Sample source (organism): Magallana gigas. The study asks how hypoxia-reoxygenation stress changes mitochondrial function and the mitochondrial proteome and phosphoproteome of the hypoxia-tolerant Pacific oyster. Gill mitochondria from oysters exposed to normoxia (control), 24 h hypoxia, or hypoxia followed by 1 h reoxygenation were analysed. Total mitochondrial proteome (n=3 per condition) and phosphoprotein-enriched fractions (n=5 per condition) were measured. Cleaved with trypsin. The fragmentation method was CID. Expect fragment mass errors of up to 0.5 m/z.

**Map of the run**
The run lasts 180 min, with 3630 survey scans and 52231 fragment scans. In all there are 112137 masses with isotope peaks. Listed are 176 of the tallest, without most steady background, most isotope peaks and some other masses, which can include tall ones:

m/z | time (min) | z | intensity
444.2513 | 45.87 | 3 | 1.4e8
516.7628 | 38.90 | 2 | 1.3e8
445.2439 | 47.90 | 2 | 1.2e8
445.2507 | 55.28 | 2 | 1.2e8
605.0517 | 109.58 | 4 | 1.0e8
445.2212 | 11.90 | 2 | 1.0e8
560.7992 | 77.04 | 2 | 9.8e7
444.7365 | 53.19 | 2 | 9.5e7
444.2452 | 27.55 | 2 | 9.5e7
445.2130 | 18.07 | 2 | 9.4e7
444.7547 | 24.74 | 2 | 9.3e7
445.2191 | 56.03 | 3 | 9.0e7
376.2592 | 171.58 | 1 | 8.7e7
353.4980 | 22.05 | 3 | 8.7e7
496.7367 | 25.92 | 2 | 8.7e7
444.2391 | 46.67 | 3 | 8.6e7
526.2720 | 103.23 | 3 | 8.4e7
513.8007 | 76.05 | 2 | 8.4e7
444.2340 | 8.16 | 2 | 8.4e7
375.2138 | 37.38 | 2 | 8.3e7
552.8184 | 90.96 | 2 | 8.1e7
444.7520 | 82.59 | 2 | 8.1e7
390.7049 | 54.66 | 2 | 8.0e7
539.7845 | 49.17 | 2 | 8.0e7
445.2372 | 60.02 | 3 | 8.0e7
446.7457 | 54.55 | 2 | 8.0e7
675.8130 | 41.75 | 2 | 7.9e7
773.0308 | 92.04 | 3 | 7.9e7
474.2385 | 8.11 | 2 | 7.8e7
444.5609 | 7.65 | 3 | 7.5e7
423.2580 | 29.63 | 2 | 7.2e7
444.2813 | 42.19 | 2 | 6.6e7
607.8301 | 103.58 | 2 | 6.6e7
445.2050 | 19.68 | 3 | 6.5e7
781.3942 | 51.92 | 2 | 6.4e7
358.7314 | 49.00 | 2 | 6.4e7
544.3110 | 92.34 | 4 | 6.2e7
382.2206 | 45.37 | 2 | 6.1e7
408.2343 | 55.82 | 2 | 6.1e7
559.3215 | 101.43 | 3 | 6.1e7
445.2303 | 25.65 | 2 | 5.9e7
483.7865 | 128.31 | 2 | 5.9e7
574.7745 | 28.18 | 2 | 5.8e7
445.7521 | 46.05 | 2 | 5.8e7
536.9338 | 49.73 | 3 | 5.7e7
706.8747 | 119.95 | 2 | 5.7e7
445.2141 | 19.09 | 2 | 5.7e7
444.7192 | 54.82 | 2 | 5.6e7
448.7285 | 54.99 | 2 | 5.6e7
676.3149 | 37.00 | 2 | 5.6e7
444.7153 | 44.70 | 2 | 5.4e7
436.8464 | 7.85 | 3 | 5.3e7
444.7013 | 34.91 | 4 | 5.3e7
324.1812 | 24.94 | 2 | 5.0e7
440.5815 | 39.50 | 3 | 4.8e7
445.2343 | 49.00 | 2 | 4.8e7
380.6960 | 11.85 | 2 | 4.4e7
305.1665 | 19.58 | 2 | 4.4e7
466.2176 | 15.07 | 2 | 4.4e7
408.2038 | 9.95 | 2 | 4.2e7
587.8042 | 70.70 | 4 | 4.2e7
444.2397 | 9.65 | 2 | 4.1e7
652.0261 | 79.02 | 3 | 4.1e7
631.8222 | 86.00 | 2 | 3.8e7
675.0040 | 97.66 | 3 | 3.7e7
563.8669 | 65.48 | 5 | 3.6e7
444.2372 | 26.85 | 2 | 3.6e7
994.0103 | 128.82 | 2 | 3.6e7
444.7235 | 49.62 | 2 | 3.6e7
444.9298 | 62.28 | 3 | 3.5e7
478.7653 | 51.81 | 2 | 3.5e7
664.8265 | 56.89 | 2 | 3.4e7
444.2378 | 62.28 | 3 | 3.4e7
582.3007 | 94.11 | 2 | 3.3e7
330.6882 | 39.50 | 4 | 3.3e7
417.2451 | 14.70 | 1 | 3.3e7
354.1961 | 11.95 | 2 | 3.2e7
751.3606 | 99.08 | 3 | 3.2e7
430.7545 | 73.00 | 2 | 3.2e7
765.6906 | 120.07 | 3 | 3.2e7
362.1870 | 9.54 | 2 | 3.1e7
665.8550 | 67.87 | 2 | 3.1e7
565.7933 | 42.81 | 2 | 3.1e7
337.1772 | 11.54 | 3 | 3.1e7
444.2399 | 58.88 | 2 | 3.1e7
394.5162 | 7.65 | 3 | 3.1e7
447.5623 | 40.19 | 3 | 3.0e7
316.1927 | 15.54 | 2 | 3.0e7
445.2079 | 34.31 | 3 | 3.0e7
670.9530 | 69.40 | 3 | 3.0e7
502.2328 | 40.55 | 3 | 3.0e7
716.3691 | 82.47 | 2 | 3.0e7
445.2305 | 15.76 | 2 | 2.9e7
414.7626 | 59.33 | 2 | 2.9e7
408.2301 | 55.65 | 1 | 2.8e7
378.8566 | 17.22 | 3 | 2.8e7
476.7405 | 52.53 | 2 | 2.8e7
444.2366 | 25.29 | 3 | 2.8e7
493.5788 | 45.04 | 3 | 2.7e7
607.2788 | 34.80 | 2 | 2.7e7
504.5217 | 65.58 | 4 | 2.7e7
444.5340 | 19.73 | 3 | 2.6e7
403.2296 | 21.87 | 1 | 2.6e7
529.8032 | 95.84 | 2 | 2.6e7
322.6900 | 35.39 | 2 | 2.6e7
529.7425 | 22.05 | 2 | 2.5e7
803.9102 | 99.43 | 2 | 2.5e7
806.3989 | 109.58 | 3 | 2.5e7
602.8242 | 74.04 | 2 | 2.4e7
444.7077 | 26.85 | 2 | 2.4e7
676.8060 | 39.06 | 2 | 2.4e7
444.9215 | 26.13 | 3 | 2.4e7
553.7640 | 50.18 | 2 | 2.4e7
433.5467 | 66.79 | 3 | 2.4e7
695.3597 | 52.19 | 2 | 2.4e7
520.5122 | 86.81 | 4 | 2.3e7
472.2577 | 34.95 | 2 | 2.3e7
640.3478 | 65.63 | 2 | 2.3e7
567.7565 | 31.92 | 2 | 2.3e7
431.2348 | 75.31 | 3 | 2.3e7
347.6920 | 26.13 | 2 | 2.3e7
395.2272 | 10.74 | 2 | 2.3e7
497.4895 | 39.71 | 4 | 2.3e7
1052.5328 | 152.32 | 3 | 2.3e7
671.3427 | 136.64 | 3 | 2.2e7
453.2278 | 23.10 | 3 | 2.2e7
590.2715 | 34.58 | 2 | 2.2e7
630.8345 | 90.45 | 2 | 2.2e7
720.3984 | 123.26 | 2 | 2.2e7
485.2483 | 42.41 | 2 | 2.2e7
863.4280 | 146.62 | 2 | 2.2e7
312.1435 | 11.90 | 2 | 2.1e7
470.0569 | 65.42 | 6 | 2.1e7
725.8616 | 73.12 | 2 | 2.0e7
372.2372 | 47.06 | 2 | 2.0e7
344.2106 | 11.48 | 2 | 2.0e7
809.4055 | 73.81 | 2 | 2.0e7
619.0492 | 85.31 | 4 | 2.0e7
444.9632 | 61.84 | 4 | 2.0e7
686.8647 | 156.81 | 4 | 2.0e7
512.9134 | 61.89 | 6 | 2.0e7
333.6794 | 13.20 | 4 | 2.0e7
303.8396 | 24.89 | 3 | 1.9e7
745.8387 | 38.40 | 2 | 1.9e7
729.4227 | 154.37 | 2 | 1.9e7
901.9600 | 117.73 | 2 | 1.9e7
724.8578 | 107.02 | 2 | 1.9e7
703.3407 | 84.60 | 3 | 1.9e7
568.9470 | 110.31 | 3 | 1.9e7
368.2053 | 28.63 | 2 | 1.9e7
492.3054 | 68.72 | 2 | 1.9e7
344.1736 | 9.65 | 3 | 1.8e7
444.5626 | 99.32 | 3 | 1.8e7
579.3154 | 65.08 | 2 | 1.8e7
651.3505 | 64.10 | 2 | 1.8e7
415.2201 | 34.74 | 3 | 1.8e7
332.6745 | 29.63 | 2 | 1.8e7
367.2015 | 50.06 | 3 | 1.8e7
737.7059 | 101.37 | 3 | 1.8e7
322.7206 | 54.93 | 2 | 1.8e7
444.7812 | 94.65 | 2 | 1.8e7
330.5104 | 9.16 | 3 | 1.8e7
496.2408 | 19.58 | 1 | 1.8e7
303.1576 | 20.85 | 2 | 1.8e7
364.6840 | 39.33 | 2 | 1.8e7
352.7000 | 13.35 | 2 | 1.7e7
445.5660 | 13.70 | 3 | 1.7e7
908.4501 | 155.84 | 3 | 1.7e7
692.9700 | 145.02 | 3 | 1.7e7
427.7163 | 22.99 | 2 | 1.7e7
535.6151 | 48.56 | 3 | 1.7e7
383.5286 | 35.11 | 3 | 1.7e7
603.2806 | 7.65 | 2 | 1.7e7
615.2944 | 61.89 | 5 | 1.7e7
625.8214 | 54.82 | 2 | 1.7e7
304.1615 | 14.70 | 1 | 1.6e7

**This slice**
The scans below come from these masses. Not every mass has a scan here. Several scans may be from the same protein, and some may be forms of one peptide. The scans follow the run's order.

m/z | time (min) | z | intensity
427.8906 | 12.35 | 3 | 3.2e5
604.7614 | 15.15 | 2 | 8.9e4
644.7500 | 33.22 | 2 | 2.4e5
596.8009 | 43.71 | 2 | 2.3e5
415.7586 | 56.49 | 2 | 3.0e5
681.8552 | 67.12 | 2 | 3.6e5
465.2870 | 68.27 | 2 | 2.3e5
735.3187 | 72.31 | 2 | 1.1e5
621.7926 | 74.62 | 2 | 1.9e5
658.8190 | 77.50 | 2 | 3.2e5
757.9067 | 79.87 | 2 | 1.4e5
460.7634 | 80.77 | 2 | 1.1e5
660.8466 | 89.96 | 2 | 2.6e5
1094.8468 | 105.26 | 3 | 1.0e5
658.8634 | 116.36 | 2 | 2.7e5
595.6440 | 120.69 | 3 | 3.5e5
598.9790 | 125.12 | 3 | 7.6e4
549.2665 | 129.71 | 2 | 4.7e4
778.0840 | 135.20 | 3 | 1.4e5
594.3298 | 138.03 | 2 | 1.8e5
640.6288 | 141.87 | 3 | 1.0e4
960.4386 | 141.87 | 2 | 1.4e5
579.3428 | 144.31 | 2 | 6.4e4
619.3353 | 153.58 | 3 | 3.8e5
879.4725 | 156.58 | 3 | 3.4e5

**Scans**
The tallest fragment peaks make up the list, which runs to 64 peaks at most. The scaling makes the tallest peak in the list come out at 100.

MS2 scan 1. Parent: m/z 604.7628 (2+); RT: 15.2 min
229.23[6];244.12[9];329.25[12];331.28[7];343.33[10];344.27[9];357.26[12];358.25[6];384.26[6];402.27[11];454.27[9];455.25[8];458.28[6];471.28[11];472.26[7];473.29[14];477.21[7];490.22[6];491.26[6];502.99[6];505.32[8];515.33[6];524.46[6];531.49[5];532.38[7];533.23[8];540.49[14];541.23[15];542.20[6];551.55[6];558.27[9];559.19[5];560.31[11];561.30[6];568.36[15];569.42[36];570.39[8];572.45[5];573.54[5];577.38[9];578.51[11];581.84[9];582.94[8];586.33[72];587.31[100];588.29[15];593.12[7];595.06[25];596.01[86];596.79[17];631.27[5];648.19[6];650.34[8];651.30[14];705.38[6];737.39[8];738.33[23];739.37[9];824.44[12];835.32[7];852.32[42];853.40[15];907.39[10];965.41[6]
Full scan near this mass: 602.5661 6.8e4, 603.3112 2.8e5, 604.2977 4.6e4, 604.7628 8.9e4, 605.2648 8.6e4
Peptide matches:
1. GADINSC[+71.0371]DTNK, probability 90%
From: Ankyrin-1 (CGI_10012020, K1PQ35, Magallana gigas)
Annotated peaks:
  244.12 b3
  329.25 a4
  357.26 b4
  454.27 b5-NH3
  471.28 b5
  477.21 y4
  541.23 b6-NH3
  542.20 b6-NH3 iso1
  558.27 b6
  596.01 parent-H2O²⁺
  651.30 y5
  738.33 y6
  739.37 y6 iso1
  835.32 y7-NH3
  852.32 y7
  853.40 y7 iso1
  965.41 y8

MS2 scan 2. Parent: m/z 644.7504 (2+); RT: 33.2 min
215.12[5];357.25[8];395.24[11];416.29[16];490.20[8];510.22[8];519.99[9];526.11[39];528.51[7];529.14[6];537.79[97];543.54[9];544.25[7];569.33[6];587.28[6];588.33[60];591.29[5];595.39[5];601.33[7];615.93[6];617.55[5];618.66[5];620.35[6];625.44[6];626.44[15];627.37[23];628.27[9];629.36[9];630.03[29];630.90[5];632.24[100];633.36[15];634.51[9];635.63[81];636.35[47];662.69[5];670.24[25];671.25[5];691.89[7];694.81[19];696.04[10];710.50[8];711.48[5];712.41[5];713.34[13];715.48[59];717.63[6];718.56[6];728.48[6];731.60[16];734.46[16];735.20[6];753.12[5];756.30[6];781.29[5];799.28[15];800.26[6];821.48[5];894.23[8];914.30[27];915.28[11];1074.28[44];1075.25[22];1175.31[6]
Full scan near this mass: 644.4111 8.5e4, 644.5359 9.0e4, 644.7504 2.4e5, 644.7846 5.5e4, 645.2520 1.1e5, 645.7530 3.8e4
Peptide matches:
1. ITC[+57.0215]DEC[+57.0215]DGYR, probability 99%
From: Protein SSUH2-like protein (A0A8W8LRP1, Magallana gigas)
Annotated peaks:
  215.12 b2
  357.25 b3-H2O
  395.24 y3
  490.20 b4
  510.22 y4
  537.79 y8²⁺
  588.33 y9²⁺
  591.29 a5
  601.33 b5-H2O
  635.63 parent-H2O²⁺
  670.24 y5
  671.25 y5 iso1
  781.29 y6-H2O
  799.28 y6
  800.26 y6 iso1
  894.23 b7
  914.30 y7
  915.28 y7 iso1
  1074.28 y8
  1075.25 y8 iso1
  1175.31 y9

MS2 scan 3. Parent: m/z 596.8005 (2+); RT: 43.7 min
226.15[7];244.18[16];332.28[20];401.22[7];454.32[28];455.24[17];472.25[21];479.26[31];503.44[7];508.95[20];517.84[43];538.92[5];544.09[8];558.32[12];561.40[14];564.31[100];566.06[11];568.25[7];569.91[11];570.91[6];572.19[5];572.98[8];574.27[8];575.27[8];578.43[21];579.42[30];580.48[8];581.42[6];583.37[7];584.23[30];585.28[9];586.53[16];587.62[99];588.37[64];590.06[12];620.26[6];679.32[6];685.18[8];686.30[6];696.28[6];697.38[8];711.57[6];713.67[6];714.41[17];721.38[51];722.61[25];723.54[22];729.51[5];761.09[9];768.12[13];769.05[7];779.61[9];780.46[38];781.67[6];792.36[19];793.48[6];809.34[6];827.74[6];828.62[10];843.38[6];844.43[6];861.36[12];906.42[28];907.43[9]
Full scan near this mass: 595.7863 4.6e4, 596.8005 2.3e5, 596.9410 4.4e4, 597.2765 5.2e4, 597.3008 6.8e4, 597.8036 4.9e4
Peptide matches:
1. ASQNAELFNAK, probability 99%
From: Phospholipid-transporting ATPase (CGI_10023758, K1QAT2, Magallana gigas)
Annotated peaks:
  332.28 y3
  401.22 b4
  472.25 b5
  479.26 y4
  517.84 y9²⁺
  561.40 y10²⁺
  583.37 b6-H2O
  584.23 b6-NH3
  585.28 b6-NH3 iso1
  587.62 parent-H2O²⁺
  696.28 b7-H2O
  697.38 b7-NH3
  714.41 b7
  721.38 y6
  792.36 y7
  793.48 y7 iso1
  843.38 b8-H2O
  844.43 b8-NH3
  861.36 b8
  906.42 y8
  907.43 y8 iso1

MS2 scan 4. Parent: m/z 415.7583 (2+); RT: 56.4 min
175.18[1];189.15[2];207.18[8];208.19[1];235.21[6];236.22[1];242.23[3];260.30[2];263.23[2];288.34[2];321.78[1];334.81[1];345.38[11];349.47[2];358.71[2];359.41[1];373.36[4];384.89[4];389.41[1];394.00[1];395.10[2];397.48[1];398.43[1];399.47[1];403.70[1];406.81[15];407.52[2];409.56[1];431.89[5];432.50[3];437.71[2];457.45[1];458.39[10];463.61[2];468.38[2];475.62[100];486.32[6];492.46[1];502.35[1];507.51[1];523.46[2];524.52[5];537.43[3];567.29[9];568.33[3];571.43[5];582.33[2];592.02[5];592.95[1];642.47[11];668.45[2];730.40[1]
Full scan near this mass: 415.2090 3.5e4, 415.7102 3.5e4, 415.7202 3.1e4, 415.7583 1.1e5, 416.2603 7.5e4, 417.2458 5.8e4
Peptide matches:
1. TSALIGLR, probability 99%
From: 28S ribosomal protein S11, mitochondrial (A0A8W8HLG9, Magallana gigas)
Annotated peaks:
  189.15 b2
  242.23 b3-H2O
  345.38 y3
  373.36 b4
  406.81 parent-H2O²⁺
  458.39 y4
  486.32 b5
  571.43 y5
  642.47 y6

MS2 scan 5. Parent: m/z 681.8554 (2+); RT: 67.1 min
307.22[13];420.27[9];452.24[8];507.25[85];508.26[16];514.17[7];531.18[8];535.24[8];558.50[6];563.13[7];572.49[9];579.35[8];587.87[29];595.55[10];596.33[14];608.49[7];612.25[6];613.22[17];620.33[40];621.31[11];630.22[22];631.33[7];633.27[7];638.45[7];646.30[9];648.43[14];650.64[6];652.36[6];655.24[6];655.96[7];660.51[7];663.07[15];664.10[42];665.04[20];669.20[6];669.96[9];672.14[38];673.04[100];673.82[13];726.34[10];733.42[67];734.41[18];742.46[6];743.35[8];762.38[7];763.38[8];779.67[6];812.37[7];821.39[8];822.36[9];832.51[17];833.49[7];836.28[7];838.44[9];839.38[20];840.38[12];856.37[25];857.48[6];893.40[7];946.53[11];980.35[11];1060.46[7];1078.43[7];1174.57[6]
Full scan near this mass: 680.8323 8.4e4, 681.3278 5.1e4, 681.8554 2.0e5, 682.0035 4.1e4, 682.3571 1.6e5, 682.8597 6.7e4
Peptide matches:
1. STNNNVIISLC[+57.0215]K, probability 99%
From: 28S ribosomal protein S11, mitochondrial (A0A8W8HLG9, Magallana gigas)
Annotated peaks:
  307.22 y2
  420.27 y3
  507.25 y4
  508.26 y4 iso1
  514.17 b5-NH3
  531.18 b5
  587.87 y10²⁺
  612.25 b6-H2O
  613.22 b6-NH3
  620.33 y5
  621.31 y5 iso1
  630.22 b6
  631.33 b6 iso1
  638.45 y11²⁺
  673.04 parent-H2O²⁺
  726.34 b7-NH3
  733.42 y6
  734.41 y6 iso1
  743.35 b7
  832.51 y7
  833.49 y7 iso1
  838.44 b8-H2O
  839.38 b8-NH3
  840.38 b8-NH3 iso1
  856.37 b8
  857.48 b8 iso1
  946.53 y8
  1060.46 y9
  1174.57 y10

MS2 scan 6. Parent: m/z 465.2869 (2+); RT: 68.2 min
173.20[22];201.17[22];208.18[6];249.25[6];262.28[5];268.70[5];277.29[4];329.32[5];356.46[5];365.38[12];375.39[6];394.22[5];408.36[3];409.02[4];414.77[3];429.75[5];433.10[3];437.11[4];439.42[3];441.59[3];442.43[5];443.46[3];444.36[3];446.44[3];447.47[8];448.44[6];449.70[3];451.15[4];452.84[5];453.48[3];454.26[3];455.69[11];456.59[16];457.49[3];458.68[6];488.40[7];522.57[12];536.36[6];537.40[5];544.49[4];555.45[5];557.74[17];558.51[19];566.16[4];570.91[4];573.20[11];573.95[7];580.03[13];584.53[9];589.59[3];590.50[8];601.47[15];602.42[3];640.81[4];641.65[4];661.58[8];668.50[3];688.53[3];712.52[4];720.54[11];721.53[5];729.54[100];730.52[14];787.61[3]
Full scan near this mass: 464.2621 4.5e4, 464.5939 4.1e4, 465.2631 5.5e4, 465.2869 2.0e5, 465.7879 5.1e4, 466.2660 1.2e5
Peptide matches:
1. TVQLLLDK, probability 99%
From: Ankyrin-1 (CGI_10012020, K1PQ35, Magallana gigas)
Annotated peaks:
  173.20 a2
  201.17 b2
  262.28 y2
  329.32 b3
  365.38 y6²⁺
  375.39 y3
  442.43 b4
  456.59 parent-H2O²⁺
  488.40 y4
  555.45 b5
  584.53 y5-NH3
  601.47 y5
  602.42 y5 iso1
  668.50 b6
  712.52 y6-NH3
  729.54 y6
  730.52 y6 iso1

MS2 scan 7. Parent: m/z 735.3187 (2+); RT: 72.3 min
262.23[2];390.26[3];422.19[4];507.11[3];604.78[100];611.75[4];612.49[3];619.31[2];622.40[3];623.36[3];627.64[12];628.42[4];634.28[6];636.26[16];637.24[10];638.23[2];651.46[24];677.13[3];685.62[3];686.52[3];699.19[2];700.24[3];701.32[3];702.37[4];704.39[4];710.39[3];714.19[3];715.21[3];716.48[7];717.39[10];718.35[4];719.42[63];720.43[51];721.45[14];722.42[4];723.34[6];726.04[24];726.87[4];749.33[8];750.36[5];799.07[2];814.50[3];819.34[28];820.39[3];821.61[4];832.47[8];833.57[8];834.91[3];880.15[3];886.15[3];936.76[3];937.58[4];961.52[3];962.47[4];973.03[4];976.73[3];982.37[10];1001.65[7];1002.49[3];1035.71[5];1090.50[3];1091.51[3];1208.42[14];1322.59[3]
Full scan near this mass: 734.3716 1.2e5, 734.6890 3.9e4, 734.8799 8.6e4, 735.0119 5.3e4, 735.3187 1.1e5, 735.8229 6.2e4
Peptide matches:
1. FNPEYPDEMTAR, probability 90%
From: Large ribosomal subunit protein mL45 (CGI_10018433, K1QK51, Magallana gigas)
Annotated peaks:
  262.23 b2
  604.78 y10²⁺
  623.36 a5
  634.28 b5-NH3
  651.46 b5
  704.39 y6-H2O
  726.04 parent-H2O²⁺
  819.34 y7
  820.39 y7 iso1
  982.37 y8
  1208.42 y10
  1322.59 y11

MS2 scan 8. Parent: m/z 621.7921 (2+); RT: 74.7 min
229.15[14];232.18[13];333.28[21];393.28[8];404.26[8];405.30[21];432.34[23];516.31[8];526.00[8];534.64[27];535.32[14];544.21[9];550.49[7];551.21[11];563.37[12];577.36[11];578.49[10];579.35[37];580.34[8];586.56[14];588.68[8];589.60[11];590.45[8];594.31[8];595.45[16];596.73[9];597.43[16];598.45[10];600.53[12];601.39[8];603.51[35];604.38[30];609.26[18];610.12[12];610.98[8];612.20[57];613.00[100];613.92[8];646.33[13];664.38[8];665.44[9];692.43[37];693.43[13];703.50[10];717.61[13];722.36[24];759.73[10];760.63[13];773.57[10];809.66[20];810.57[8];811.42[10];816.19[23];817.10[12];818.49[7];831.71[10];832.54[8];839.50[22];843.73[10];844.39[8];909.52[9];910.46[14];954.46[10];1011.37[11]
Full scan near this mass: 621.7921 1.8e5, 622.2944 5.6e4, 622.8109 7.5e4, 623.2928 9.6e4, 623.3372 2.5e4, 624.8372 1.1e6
Peptide matches:
1. SSNDFLM[+15.9949]VTGR, probability 99%
From: IRS-type PTB domain-containing protein (A0A8W8JPL8, Magallana gigas)
Annotated peaks:
  232.18 y2
  333.28 y3
  404.26 b4
  432.34 y4
  526.00 y9-H2O²⁺
  551.21 b5
  579.35 y5
  580.34 y5 iso1
  613.00 parent-H2O²⁺
  646.33 b6-H2O
  664.38 b6
  692.43 y6
  693.43 y6 iso1
  811.42 b7
  839.50 y7
  910.46 b8
  954.46 y8

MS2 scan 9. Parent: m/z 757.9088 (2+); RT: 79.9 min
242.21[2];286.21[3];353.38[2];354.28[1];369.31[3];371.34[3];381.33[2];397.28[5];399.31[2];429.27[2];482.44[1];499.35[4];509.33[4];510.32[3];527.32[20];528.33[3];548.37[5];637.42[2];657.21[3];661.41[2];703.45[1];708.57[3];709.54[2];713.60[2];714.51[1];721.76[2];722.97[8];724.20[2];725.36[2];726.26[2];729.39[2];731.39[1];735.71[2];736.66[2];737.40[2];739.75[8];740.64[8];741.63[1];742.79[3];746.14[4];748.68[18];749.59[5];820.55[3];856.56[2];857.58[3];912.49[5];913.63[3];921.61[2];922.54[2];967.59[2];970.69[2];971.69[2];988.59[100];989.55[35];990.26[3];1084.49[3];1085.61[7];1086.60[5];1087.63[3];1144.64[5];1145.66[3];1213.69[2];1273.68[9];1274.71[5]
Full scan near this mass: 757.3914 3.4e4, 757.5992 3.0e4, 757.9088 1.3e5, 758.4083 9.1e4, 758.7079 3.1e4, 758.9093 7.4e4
Peptide matches:
1. LQEGVPETISNLSK, probability 99%
From: Phospholipid-transporting ATPase (CGI_10023758, K1QAT2, Magallana gigas)
Annotated peaks:
  242.21 b2
  371.34 b3
  499.35 a5
  509.33 b5-H2O
  527.32 b5
  528.33 b5 iso1
  548.37 y5
  661.41 y6
  748.68 parent-H2O²⁺
  967.59 b9
  988.59 y9
  989.55 y9 iso1
  1144.64 y11
  1145.66 y11 iso1
  1273.68 y12
  1274.71 y12 iso1

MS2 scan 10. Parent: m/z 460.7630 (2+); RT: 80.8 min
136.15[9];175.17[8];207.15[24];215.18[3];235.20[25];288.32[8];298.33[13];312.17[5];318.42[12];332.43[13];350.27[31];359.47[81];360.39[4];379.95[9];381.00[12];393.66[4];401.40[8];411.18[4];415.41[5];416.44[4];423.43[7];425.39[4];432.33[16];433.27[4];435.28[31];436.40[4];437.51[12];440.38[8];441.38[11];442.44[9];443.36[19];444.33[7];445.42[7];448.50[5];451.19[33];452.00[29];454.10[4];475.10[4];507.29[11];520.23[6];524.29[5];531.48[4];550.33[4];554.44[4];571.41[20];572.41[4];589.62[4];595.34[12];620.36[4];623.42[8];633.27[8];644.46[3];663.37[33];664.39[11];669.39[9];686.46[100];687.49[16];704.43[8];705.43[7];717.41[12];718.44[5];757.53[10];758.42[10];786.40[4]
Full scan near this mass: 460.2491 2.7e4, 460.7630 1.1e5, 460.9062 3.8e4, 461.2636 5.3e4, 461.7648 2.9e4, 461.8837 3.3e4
Peptide matches:
1. YADIGLLR, probability 99%
From: a variant or close relative of Ankyrin-1 (CGI_10012020, K1PQ35, Magallana gigas)
Annotated peaks:
  175.17 y1
  207.15 a2
  235.20 b2
  288.32 y2
  350.27 b3
  401.40 y3
  440.38 y4-H2O
  441.38 y4-NH3
  520.23 b5
  554.44 y5-NH3
  571.41 y5
  572.41 y5 iso1
  686.46 y6
  687.49 y6 iso1
  757.53 y7

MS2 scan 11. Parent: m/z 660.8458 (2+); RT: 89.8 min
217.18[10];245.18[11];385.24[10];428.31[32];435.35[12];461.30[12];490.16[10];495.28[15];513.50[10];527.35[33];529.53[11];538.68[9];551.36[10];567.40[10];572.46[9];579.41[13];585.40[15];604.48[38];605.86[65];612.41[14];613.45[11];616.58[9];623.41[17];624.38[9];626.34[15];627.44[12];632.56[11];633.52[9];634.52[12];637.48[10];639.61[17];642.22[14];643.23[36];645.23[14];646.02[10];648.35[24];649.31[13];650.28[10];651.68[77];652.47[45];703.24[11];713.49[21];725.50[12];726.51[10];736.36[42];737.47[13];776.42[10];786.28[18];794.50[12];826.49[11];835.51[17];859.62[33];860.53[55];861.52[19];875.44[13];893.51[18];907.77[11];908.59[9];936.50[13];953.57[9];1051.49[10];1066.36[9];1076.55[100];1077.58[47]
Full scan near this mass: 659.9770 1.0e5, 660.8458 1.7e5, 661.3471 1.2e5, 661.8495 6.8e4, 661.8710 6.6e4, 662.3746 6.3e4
Peptide matches:
1. VGLDTVLQC[+57.0215]STK, probability 99%
From: Ig-like domain-containing protein (A0A8W8L2B1, Magallana gigas)
Annotated peaks:
  385.24 b4
  495.28 y4
  567.40 b6-H2O
  585.40 b6
  623.41 y5
  624.38 y5 iso1
  651.68 parent-H2O²⁺
  736.36 y6
  737.47 y6 iso1
  826.49 b8
  835.51 y7
  936.50 y8
  1051.49 y9

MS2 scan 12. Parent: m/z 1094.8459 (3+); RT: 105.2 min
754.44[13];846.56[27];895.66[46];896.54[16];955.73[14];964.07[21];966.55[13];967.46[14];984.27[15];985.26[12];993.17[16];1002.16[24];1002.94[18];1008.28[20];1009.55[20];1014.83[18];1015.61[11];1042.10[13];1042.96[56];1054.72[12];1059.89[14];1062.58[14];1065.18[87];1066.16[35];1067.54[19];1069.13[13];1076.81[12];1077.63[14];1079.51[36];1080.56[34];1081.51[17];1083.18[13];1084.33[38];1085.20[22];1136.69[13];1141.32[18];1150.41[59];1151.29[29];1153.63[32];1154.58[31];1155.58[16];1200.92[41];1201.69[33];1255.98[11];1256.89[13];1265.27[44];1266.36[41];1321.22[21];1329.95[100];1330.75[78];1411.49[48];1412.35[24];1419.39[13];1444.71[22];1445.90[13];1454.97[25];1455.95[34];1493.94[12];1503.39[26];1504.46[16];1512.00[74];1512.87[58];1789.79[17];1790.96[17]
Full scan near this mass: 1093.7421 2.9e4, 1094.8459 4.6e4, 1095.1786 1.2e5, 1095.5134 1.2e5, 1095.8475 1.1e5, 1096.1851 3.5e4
Peptide matches:
1. FINSYEETLGTTHPTFYQGSYSQALNDAK, probability 99%
From: FAS-associated factor 2-B (CGI_10013075, K1Q3W9, Magallana gigas)
Annotated peaks:
  754.44 b6
  846.56 y8 or b15²⁺
  895.66 y16²⁺
  964.07 y17²⁺
  966.55 b8-H2O
  967.46 b8-NH3
  1009.55 y9
  1014.83 y18²⁺
  1065.18 y19²⁺
  1079.51 b9-H2O or y10-NH3
  1136.69 b10-H2O or y11-NH3
  1150.41 y21²⁺
  1153.63 y11
  1200.92 y22²⁺
  1265.27 y23²⁺
  1329.95 y24²⁺
  1411.49 y25²⁺
  1444.71 y13
  1445.90 y13 iso1
  1454.97 y26²⁺
  1493.94 b13
  1512.00 y27²⁺
  1789.79 y16
  1790.96 y16 iso1

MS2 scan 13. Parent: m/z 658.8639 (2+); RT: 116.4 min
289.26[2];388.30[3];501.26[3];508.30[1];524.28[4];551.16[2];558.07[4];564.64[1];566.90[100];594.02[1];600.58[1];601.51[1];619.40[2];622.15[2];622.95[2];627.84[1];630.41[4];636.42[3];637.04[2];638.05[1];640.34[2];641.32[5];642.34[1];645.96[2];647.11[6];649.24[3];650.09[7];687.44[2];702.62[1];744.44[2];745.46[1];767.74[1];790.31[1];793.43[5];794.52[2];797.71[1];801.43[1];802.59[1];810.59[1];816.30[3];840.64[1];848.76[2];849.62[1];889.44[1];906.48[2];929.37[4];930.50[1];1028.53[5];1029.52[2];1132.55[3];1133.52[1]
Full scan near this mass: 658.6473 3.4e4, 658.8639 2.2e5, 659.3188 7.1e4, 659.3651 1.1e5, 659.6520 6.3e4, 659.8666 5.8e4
Peptide matches:
1. ALPELYELVNR, probability 99%
From: Tissue alpha-L-fucosidase (CGI_10025760, K1QZW1, Magallana gigas)
Annotated peaks:
  289.26 y2
  388.30 y3
  501.26 y4
  524.28 b5
  566.90 y9²⁺
  630.41 y5
  793.43 y6
  794.52 y6 iso1
  816.30 b7
  929.37 b8
  930.50 b8 iso1
  1028.53 b9
  1029.52 b9 iso1
  1132.55 y9
  1133.52 y9 iso1

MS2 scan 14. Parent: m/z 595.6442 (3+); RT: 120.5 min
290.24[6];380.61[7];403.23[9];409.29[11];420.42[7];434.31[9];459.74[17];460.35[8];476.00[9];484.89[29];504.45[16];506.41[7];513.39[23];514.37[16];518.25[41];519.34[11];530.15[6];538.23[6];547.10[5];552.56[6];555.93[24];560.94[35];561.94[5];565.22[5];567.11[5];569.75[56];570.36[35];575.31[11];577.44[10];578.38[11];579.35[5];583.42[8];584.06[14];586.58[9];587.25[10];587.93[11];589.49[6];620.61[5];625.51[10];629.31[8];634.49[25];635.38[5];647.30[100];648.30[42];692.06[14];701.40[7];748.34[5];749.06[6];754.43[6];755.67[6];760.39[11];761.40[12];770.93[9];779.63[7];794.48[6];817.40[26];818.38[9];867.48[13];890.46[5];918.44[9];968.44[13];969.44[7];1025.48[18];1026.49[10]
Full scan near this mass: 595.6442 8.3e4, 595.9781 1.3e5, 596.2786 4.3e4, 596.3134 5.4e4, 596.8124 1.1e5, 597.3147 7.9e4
Peptide matches:
1. LLHFQDLTGIEDIDR, probability 99%
From: a variant or close relative of FAS-associated factor 2-B (CGI_10013075, K1Q3W9, Magallana gigas)
Annotated peaks:
  290.24 y2
  403.23 y3
  409.29 y7²⁺
  434.31 b7²⁺
  459.74 y8²⁺
  476.00 b8-H2O²⁺
  484.89 b8²⁺
  504.45 b9-H2O²⁺
  513.39 b9²⁺
  518.25 y4
  519.34 y4 iso1
  560.94 b10-H2O²⁺
  569.75 b10²⁺
  625.51 b11-H2O²⁺
  634.49 b11²⁺
  647.30 y5
  648.30 y5 iso1
  692.06 b12²⁺
  748.34 b13²⁺
  754.43 b6
  760.39 y6
  817.40 y7
  818.38 y7 iso1
  867.48 b7
  918.44 y8
  968.44 b8
  969.44 b8 iso1
  1025.48 b9
  1026.49 b9 iso1

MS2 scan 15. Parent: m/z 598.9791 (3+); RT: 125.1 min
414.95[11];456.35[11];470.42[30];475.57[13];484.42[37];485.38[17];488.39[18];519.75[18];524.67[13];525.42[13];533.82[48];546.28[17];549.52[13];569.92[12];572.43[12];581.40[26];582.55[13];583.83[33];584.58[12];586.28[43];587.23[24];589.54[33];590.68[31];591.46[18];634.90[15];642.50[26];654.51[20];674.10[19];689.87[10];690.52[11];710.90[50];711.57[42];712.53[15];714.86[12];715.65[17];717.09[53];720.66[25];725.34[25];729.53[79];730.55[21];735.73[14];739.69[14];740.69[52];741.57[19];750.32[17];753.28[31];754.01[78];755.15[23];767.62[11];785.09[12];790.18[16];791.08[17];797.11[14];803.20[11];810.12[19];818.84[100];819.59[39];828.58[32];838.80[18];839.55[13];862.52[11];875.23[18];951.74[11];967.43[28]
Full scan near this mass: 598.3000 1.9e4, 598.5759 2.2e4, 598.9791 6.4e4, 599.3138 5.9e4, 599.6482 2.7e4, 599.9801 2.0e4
Peptide matches:
1. ASEEGH[+57.0215]EGIVQLLLDK, probability 55%
2. ASEEGHE[+57.0215]GIVQLLLDK, probability 10%
The peaks do not settle the modification site.
From: Ankyrin-1 (CGI_10012020, K1PQ35, Magallana gigas), if the peptide is right
Annotated peaks for the first candidate:
  484.42 b9²⁺
  488.39 y4
  533.82 b10²⁺
  654.51 b12²⁺
  689.87 y12²⁺
  710.90 b13²⁺
  729.53 y6
  730.55 y6 iso1
  767.62 b14²⁺
  818.84 y14²⁺
  828.58 y7
  862.52 y15²⁺
  967.43 b9

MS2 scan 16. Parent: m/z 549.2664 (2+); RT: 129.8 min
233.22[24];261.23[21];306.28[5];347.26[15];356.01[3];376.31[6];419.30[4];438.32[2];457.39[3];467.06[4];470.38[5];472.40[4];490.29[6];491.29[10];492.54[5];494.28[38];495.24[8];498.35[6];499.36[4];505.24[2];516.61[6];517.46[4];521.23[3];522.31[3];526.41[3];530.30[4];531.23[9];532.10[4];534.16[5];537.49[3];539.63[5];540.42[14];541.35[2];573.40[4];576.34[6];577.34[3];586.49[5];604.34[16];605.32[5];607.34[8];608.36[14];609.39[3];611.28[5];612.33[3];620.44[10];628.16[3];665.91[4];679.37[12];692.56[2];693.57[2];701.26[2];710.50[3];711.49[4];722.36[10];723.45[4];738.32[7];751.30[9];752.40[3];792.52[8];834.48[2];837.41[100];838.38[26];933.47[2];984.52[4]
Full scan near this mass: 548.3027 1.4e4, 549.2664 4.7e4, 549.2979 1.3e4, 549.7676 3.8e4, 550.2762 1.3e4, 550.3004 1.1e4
Peptide matches:
1. LFDDIFGDR, probability 99%
From: a variant or close relative of Ankyrin-1 (CGI_10012020, K1PQ35, Magallana gigas)
Annotated peaks:
  233.22 a2
  261.23 b2
  347.26 y3
  376.31 b3
  491.29 b4
  494.28 y4
  495.24 y4 iso1
  540.42 parent-H2O²⁺
  576.34 a5
  604.34 b5
  605.32 b5 iso1
  607.34 y5
  722.36 y6
  751.30 b6
  752.40 b6 iso1
  837.41 y7
  838.38 y7 iso1
  984.52 y8

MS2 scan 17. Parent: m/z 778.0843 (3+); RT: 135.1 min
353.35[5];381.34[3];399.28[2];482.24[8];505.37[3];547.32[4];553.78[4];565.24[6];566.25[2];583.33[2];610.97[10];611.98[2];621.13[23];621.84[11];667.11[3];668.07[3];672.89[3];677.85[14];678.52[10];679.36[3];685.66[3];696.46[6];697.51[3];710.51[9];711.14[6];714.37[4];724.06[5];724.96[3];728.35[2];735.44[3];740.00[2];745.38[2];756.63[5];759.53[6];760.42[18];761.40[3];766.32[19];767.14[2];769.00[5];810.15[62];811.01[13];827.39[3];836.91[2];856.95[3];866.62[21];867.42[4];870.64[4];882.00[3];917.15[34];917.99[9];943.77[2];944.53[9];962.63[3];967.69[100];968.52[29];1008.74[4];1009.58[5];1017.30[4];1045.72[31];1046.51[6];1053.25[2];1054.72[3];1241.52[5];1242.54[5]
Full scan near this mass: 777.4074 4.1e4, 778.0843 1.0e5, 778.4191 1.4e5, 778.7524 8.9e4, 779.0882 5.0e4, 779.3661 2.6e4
Peptide matches:
1. EIGVTTIGDIINPHIPLESDAK, probability 99%
From: Large ribosomal subunit protein mL45 (CGI_10018433, K1QK51, Magallana gigas)
Annotated peaks:
  399.28 b4
  482.24 b5-H2O
  583.33 b6-H2O
  610.97 y11²⁺
  678.52 y19³⁺
  696.46 b7-H2O
  697.51 b7-H2O iso1
  714.37 b7
  724.06 y13²⁺
  759.53 y7
  810.15 y15²⁺
  866.62 y16²⁺
  917.15 y17²⁺
  967.69 y18²⁺
  1009.58 y9
  1017.30 y19²⁺
  1045.72 y20²⁺

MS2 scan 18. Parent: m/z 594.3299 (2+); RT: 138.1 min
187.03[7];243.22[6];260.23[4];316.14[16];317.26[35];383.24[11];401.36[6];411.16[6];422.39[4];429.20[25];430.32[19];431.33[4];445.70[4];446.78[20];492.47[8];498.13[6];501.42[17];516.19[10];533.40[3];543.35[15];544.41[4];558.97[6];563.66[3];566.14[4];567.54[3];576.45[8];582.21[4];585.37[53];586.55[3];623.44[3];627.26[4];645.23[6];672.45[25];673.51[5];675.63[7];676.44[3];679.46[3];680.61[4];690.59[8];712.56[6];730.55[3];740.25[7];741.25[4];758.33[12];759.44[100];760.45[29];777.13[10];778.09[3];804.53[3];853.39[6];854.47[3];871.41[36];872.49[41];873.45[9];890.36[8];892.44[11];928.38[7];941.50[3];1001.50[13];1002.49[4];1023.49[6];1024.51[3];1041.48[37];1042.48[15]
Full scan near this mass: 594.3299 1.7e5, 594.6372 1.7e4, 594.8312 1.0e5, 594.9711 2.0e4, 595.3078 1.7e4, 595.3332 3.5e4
Peptide matches:
1. ADELSELLGIK, probability 99%
From: Cat eye syndrome critical region protein 5 (A0A8W8LS62, Magallana gigas)
Annotated peaks:
  187.03 b2
  243.22 y2-NH3
  260.23 y2
  316.14 b3
  317.26 y3
  411.16 b4-H2O
  429.20 b4
  430.32 y4
  431.33 y4 iso1
  498.13 b5-H2O
  501.42 y9²⁺
  516.19 b5
  543.35 y5
  544.41 y5 iso1
  585.37 parent-H2O²⁺
  627.26 b6-H2O
  645.23 b6
  672.45 y6
  673.51 y6 iso1
  740.25 b7-H2O
  741.25 b7-H2O iso1
  758.33 b7
  759.44 y7
  760.45 y7 iso1
  853.39 b8-H2O
  871.41 b8
  872.49 y8
  873.45 y8 iso1
  928.38 b9
  1001.50 y9
  1002.49 y9 iso1
  1023.49 b10-H2O
  1024.51 b10-H2O iso1
  1041.48 b10
  1042.48 b10 iso1

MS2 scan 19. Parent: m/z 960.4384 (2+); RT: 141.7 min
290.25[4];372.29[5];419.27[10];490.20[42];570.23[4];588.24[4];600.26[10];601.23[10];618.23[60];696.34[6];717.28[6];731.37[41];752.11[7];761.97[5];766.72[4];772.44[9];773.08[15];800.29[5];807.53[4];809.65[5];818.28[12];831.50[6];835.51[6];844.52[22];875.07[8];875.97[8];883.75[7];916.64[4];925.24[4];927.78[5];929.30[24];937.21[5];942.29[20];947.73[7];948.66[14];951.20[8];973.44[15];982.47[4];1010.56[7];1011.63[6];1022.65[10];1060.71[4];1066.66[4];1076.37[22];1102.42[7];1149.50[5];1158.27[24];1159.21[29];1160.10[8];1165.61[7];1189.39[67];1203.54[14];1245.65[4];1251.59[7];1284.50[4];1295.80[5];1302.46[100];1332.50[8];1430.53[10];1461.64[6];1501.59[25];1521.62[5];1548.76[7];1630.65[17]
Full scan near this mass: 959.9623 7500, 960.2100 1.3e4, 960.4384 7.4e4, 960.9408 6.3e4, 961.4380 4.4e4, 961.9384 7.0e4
Peptide matches:
1. [+42.0106]-SEISEETEELLQAEDR, probability 99%
From: IRS-type PTB domain-containing protein (A0A8W8JPL8, Magallana gigas)
Annotated peaks:
  290.25 y2
  419.27 y3
  490.20 y4
  570.23 b5-H2O
  588.24 b5
  600.26 y5-H2O
  601.23 y5-NH3
  618.23 y5
  717.28 b6
  731.37 y6
  800.29 b7-H2O
  818.28 b7
  831.50 y14²⁺
  844.52 y7
  929.30 b8-H2O
  951.20 parent-H2O²⁺
  973.44 y8
  1076.37 b9
  1102.42 y9
  1189.39 b10
  1203.54 y10
  1284.50 b11-H2O
  1302.46 b11
  1332.50 y11
  1430.53 b12
  1461.64 y12
  1501.59 b13
  1548.76 y13
  1630.65 b14

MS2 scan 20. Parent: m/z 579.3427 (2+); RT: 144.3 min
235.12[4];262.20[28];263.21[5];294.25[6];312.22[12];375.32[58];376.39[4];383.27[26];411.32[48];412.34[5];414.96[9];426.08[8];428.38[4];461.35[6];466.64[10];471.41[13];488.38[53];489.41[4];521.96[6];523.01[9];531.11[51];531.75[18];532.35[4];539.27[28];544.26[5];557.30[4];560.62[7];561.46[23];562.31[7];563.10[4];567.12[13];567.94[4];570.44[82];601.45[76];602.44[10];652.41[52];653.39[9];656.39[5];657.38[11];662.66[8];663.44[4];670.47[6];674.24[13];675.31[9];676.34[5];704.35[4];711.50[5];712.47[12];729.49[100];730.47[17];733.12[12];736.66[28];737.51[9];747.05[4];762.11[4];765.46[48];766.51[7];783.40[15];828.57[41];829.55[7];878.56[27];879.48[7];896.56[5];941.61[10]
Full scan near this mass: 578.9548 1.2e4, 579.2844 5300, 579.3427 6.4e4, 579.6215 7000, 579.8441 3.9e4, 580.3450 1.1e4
Peptide matches:
1. ESIVQLLLDK, probability 99%
From: Ankyrin-1 (CGI_10012020, K1PQ35, Magallana gigas)
Annotated peaks:
  262.20 y2
  312.22 b3-H2O
  375.32 y3
  376.39 y3 iso1
  411.32 b4-H2O
  412.34 b4-H2O iso1
  414.96 y7²⁺
  471.41 y8²⁺ or y4-NH3
  488.38 y4
  489.41 y4 iso1
  539.27 b5-H2O
  557.30 b5
  570.44 parent-H2O²⁺
  601.45 y5
  602.44 y5 iso1
  652.41 b6-H2O
  670.47 b6
  711.50 y6-H2O
  712.47 y6-NH3
  729.49 y6
  730.47 y6 iso1
  765.46 b7-H2O
  783.40 b7
  828.57 y7
  829.55 y7 iso1
  878.56 b8-H2O
  896.56 b8
  941.61 y8

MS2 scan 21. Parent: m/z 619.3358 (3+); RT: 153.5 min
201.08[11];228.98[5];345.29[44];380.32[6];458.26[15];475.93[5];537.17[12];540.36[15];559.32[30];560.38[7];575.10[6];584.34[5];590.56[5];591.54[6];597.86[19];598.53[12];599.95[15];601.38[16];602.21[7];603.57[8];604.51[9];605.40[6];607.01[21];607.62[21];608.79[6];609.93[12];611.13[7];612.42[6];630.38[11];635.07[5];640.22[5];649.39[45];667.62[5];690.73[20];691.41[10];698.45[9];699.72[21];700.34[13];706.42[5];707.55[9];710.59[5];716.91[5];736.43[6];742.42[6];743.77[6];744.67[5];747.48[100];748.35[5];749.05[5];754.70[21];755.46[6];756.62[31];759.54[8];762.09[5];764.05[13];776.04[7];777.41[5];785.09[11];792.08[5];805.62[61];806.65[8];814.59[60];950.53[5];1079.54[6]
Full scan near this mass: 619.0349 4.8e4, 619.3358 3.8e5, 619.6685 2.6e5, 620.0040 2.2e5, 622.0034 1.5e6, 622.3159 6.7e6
Peptide matches:
1. DITIQHLEEFATLGLR, probability 99%
From: Phospholipid-transporting ATPase (CGI_10023758, K1QAT2, Magallana gigas)
Annotated peaks:
  201.08 a2
  228.98 b2
  345.29 y3
  458.26 y4
  475.93 b8²⁺
  540.36 b9²⁺
  559.32 y5
  560.38 y5 iso1
  612.42 y6-H2O
  630.38 y6
  649.39 b11²⁺
  690.73 b12-H2O²⁺
  698.45 y12-H2O²⁺
  699.72 b12²⁺
  707.55 y12²⁺
  747.48 b13-H2O²⁺
  756.62 b13²⁺
  764.05 y13²⁺
  777.41 y7
  785.09 b14²⁺
  805.62 y14-H2O²⁺
  814.59 y14²⁺
  950.53 b8
  1079.54 b9

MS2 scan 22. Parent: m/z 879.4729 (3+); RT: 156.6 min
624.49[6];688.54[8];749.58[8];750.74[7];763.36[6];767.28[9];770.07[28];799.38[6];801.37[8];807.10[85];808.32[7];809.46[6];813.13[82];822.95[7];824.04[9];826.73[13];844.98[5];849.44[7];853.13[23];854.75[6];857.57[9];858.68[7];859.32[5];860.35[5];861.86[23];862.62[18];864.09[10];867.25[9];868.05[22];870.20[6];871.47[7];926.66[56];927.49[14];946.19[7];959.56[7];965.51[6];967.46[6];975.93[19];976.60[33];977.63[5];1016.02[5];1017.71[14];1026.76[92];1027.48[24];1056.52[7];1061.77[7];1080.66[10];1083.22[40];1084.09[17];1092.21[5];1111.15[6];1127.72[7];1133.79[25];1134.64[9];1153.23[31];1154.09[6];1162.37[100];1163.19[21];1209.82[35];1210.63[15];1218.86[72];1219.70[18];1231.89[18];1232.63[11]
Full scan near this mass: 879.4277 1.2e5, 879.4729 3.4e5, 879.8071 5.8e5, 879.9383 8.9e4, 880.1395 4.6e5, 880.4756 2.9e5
Peptide matches:
1. SILGTLTVEAIYQDRDQFAQLVR, probability 99%
From: Flotillin-2 (CGI_10024320, K1QGA2, Magallana gigas)
Annotated peaks:
  688.54 y11²⁺
  770.07 y12²⁺
  813.13 y21³⁺
  826.73 y13²⁺
  853.13 y14-H2O²⁺
  861.86 y14²⁺
  926.66 y15²⁺
  975.93 y16²⁺
  976.60 y8
  977.63 y8 iso1
  1026.76 y17²⁺
  1061.77 b19²⁺
  1080.66 b11-H2O
  1083.22 y18²⁺
  1133.79 y19²⁺
  1162.37 y20²⁺
  1218.86 y21²⁺
  1231.89 b22²⁺

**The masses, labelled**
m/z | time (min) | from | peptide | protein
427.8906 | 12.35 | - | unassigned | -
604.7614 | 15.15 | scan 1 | GADINSC[+71.0371]DTNK | Ankyrin-1 (K1PQ35)
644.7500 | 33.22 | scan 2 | ITC[+57.0215]DEC[+57.0215]DGYR | Protein SSUH2-like protein (A0A8W8LRP1)
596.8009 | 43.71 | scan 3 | ASQNAELFNAK | Phospholipid-transporting ATPase (K1QAT2)
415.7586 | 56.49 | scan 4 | TSALIGLR | 28S ribosomal protein S11, mitochondrial (A0A8W8HLG9)
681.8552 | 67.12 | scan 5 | STNNNVIISLC[+57.0215]K | 28S ribosomal protein S11, mitochondrial (A0A8W8HLG9)
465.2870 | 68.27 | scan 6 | TVQLLLDK | Ankyrin-1 (K1PQ35)
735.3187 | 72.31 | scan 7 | FNPEYPDEMTAR | Large ribosomal subunit protein mL45 (K1QK51)
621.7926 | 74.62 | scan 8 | SSNDFLM[+15.9949]VTGR | IRS-type PTB domain-containing protein (A0A8W8JPL8)
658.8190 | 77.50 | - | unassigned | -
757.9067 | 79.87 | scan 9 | LQEGVPETISNLSK | Phospholipid-transporting ATPase (K1QAT2)
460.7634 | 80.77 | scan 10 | YADIGLLR | a variant or close relative of Ankyrin-1 (K1PQ35)
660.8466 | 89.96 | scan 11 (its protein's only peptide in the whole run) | VGLDTVLQC[+57.0215]STK | Ig-like domain-containing protein (A0A8W8L2B1) (rests on one peptide)
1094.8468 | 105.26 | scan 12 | FINSYEETLGTTHPTFYQGSYSQALNDAK | FAS-associated factor 2-B (K1Q3W9)
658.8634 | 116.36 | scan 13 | ALPELYELVNR | Tissue alpha-L-fucosidase (K1QZW1)
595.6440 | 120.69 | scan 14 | LLHFQDLTGIEDIDR | a variant or close relative of FAS-associated factor 2-B (K1Q3W9)
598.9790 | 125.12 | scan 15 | ASEEGH[+57.0215]EGIVQLLLDK (uncertain) | Ankyrin-1 (K1PQ35), if the peptide is right
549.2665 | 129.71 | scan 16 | LFDDIFGDR | a variant or close relative of Ankyrin-1 (K1PQ35)
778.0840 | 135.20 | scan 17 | EIGVTTIGDIINPHIPLESDAK | Large ribosomal subunit protein mL45 (K1QK51)
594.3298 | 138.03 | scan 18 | ADELSELLGIK | Cat eye syndrome critical region protein 5 (A0A8W8LS62)
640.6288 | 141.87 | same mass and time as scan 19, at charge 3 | [+42.0106]-SEISEETEELLQAEDR | IRS-type PTB domain-containing protein (A0A8W8JPL8)
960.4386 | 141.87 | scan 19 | [+42.0106]-SEISEETEELLQAEDR | IRS-type PTB domain-containing protein (A0A8W8JPL8)
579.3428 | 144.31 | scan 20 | ESIVQLLLDK | Ankyrin-1 (K1PQ35)
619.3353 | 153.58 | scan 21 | DITIQHLEEFATLGLR | Phospholipid-transporting ATPase (K1QAT2)
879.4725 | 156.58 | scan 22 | SILGTLTVEAIYQDRDQFAQLVR | Flotillin-2 (K1QGA2)

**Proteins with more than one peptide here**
- Scans 1, 6, 10, 16 and 20: 5 peptides of Ankyrin-1 (CGI_10012020, K1PQ35, Magallana gigas) or of its close relatives. Scan 15 may belong here too.
- Scans 3, 9 and 21: 3 peptides of Phospholipid-transporting ATPase (CGI_10023758, K1QAT2, Magallana gigas). These scans cover residues 662-677, 735-748 and 1001-1011 of its 1265 residues.
- Scans 4 and 5: 2 peptides of 28S ribosomal protein S11, mitochondrial (A0A8W8HLG9, Magallana gigas). These scans cover residues 81-92 and 150-157 of its 185 residues.
- Scans 7 and 17: 2 peptides of Large ribosomal subunit protein mL45 (CGI_10018433, K1QK51, Magallana gigas). These scans cover residues 115-136 and 342-353 of its 379 residues.
- Scans 8 and 19: 2 peptides of IRS-type PTB domain-containing protein (A0A8W8JPL8, Magallana gigas). These scans cover residues 17-32 and 195-205 of its 250 residues.
- Scans 12 and 14: 2 peptides of FAS-associated factor 2-B (CGI_10013075, K1Q3W9, Magallana gigas) or of its close relatives.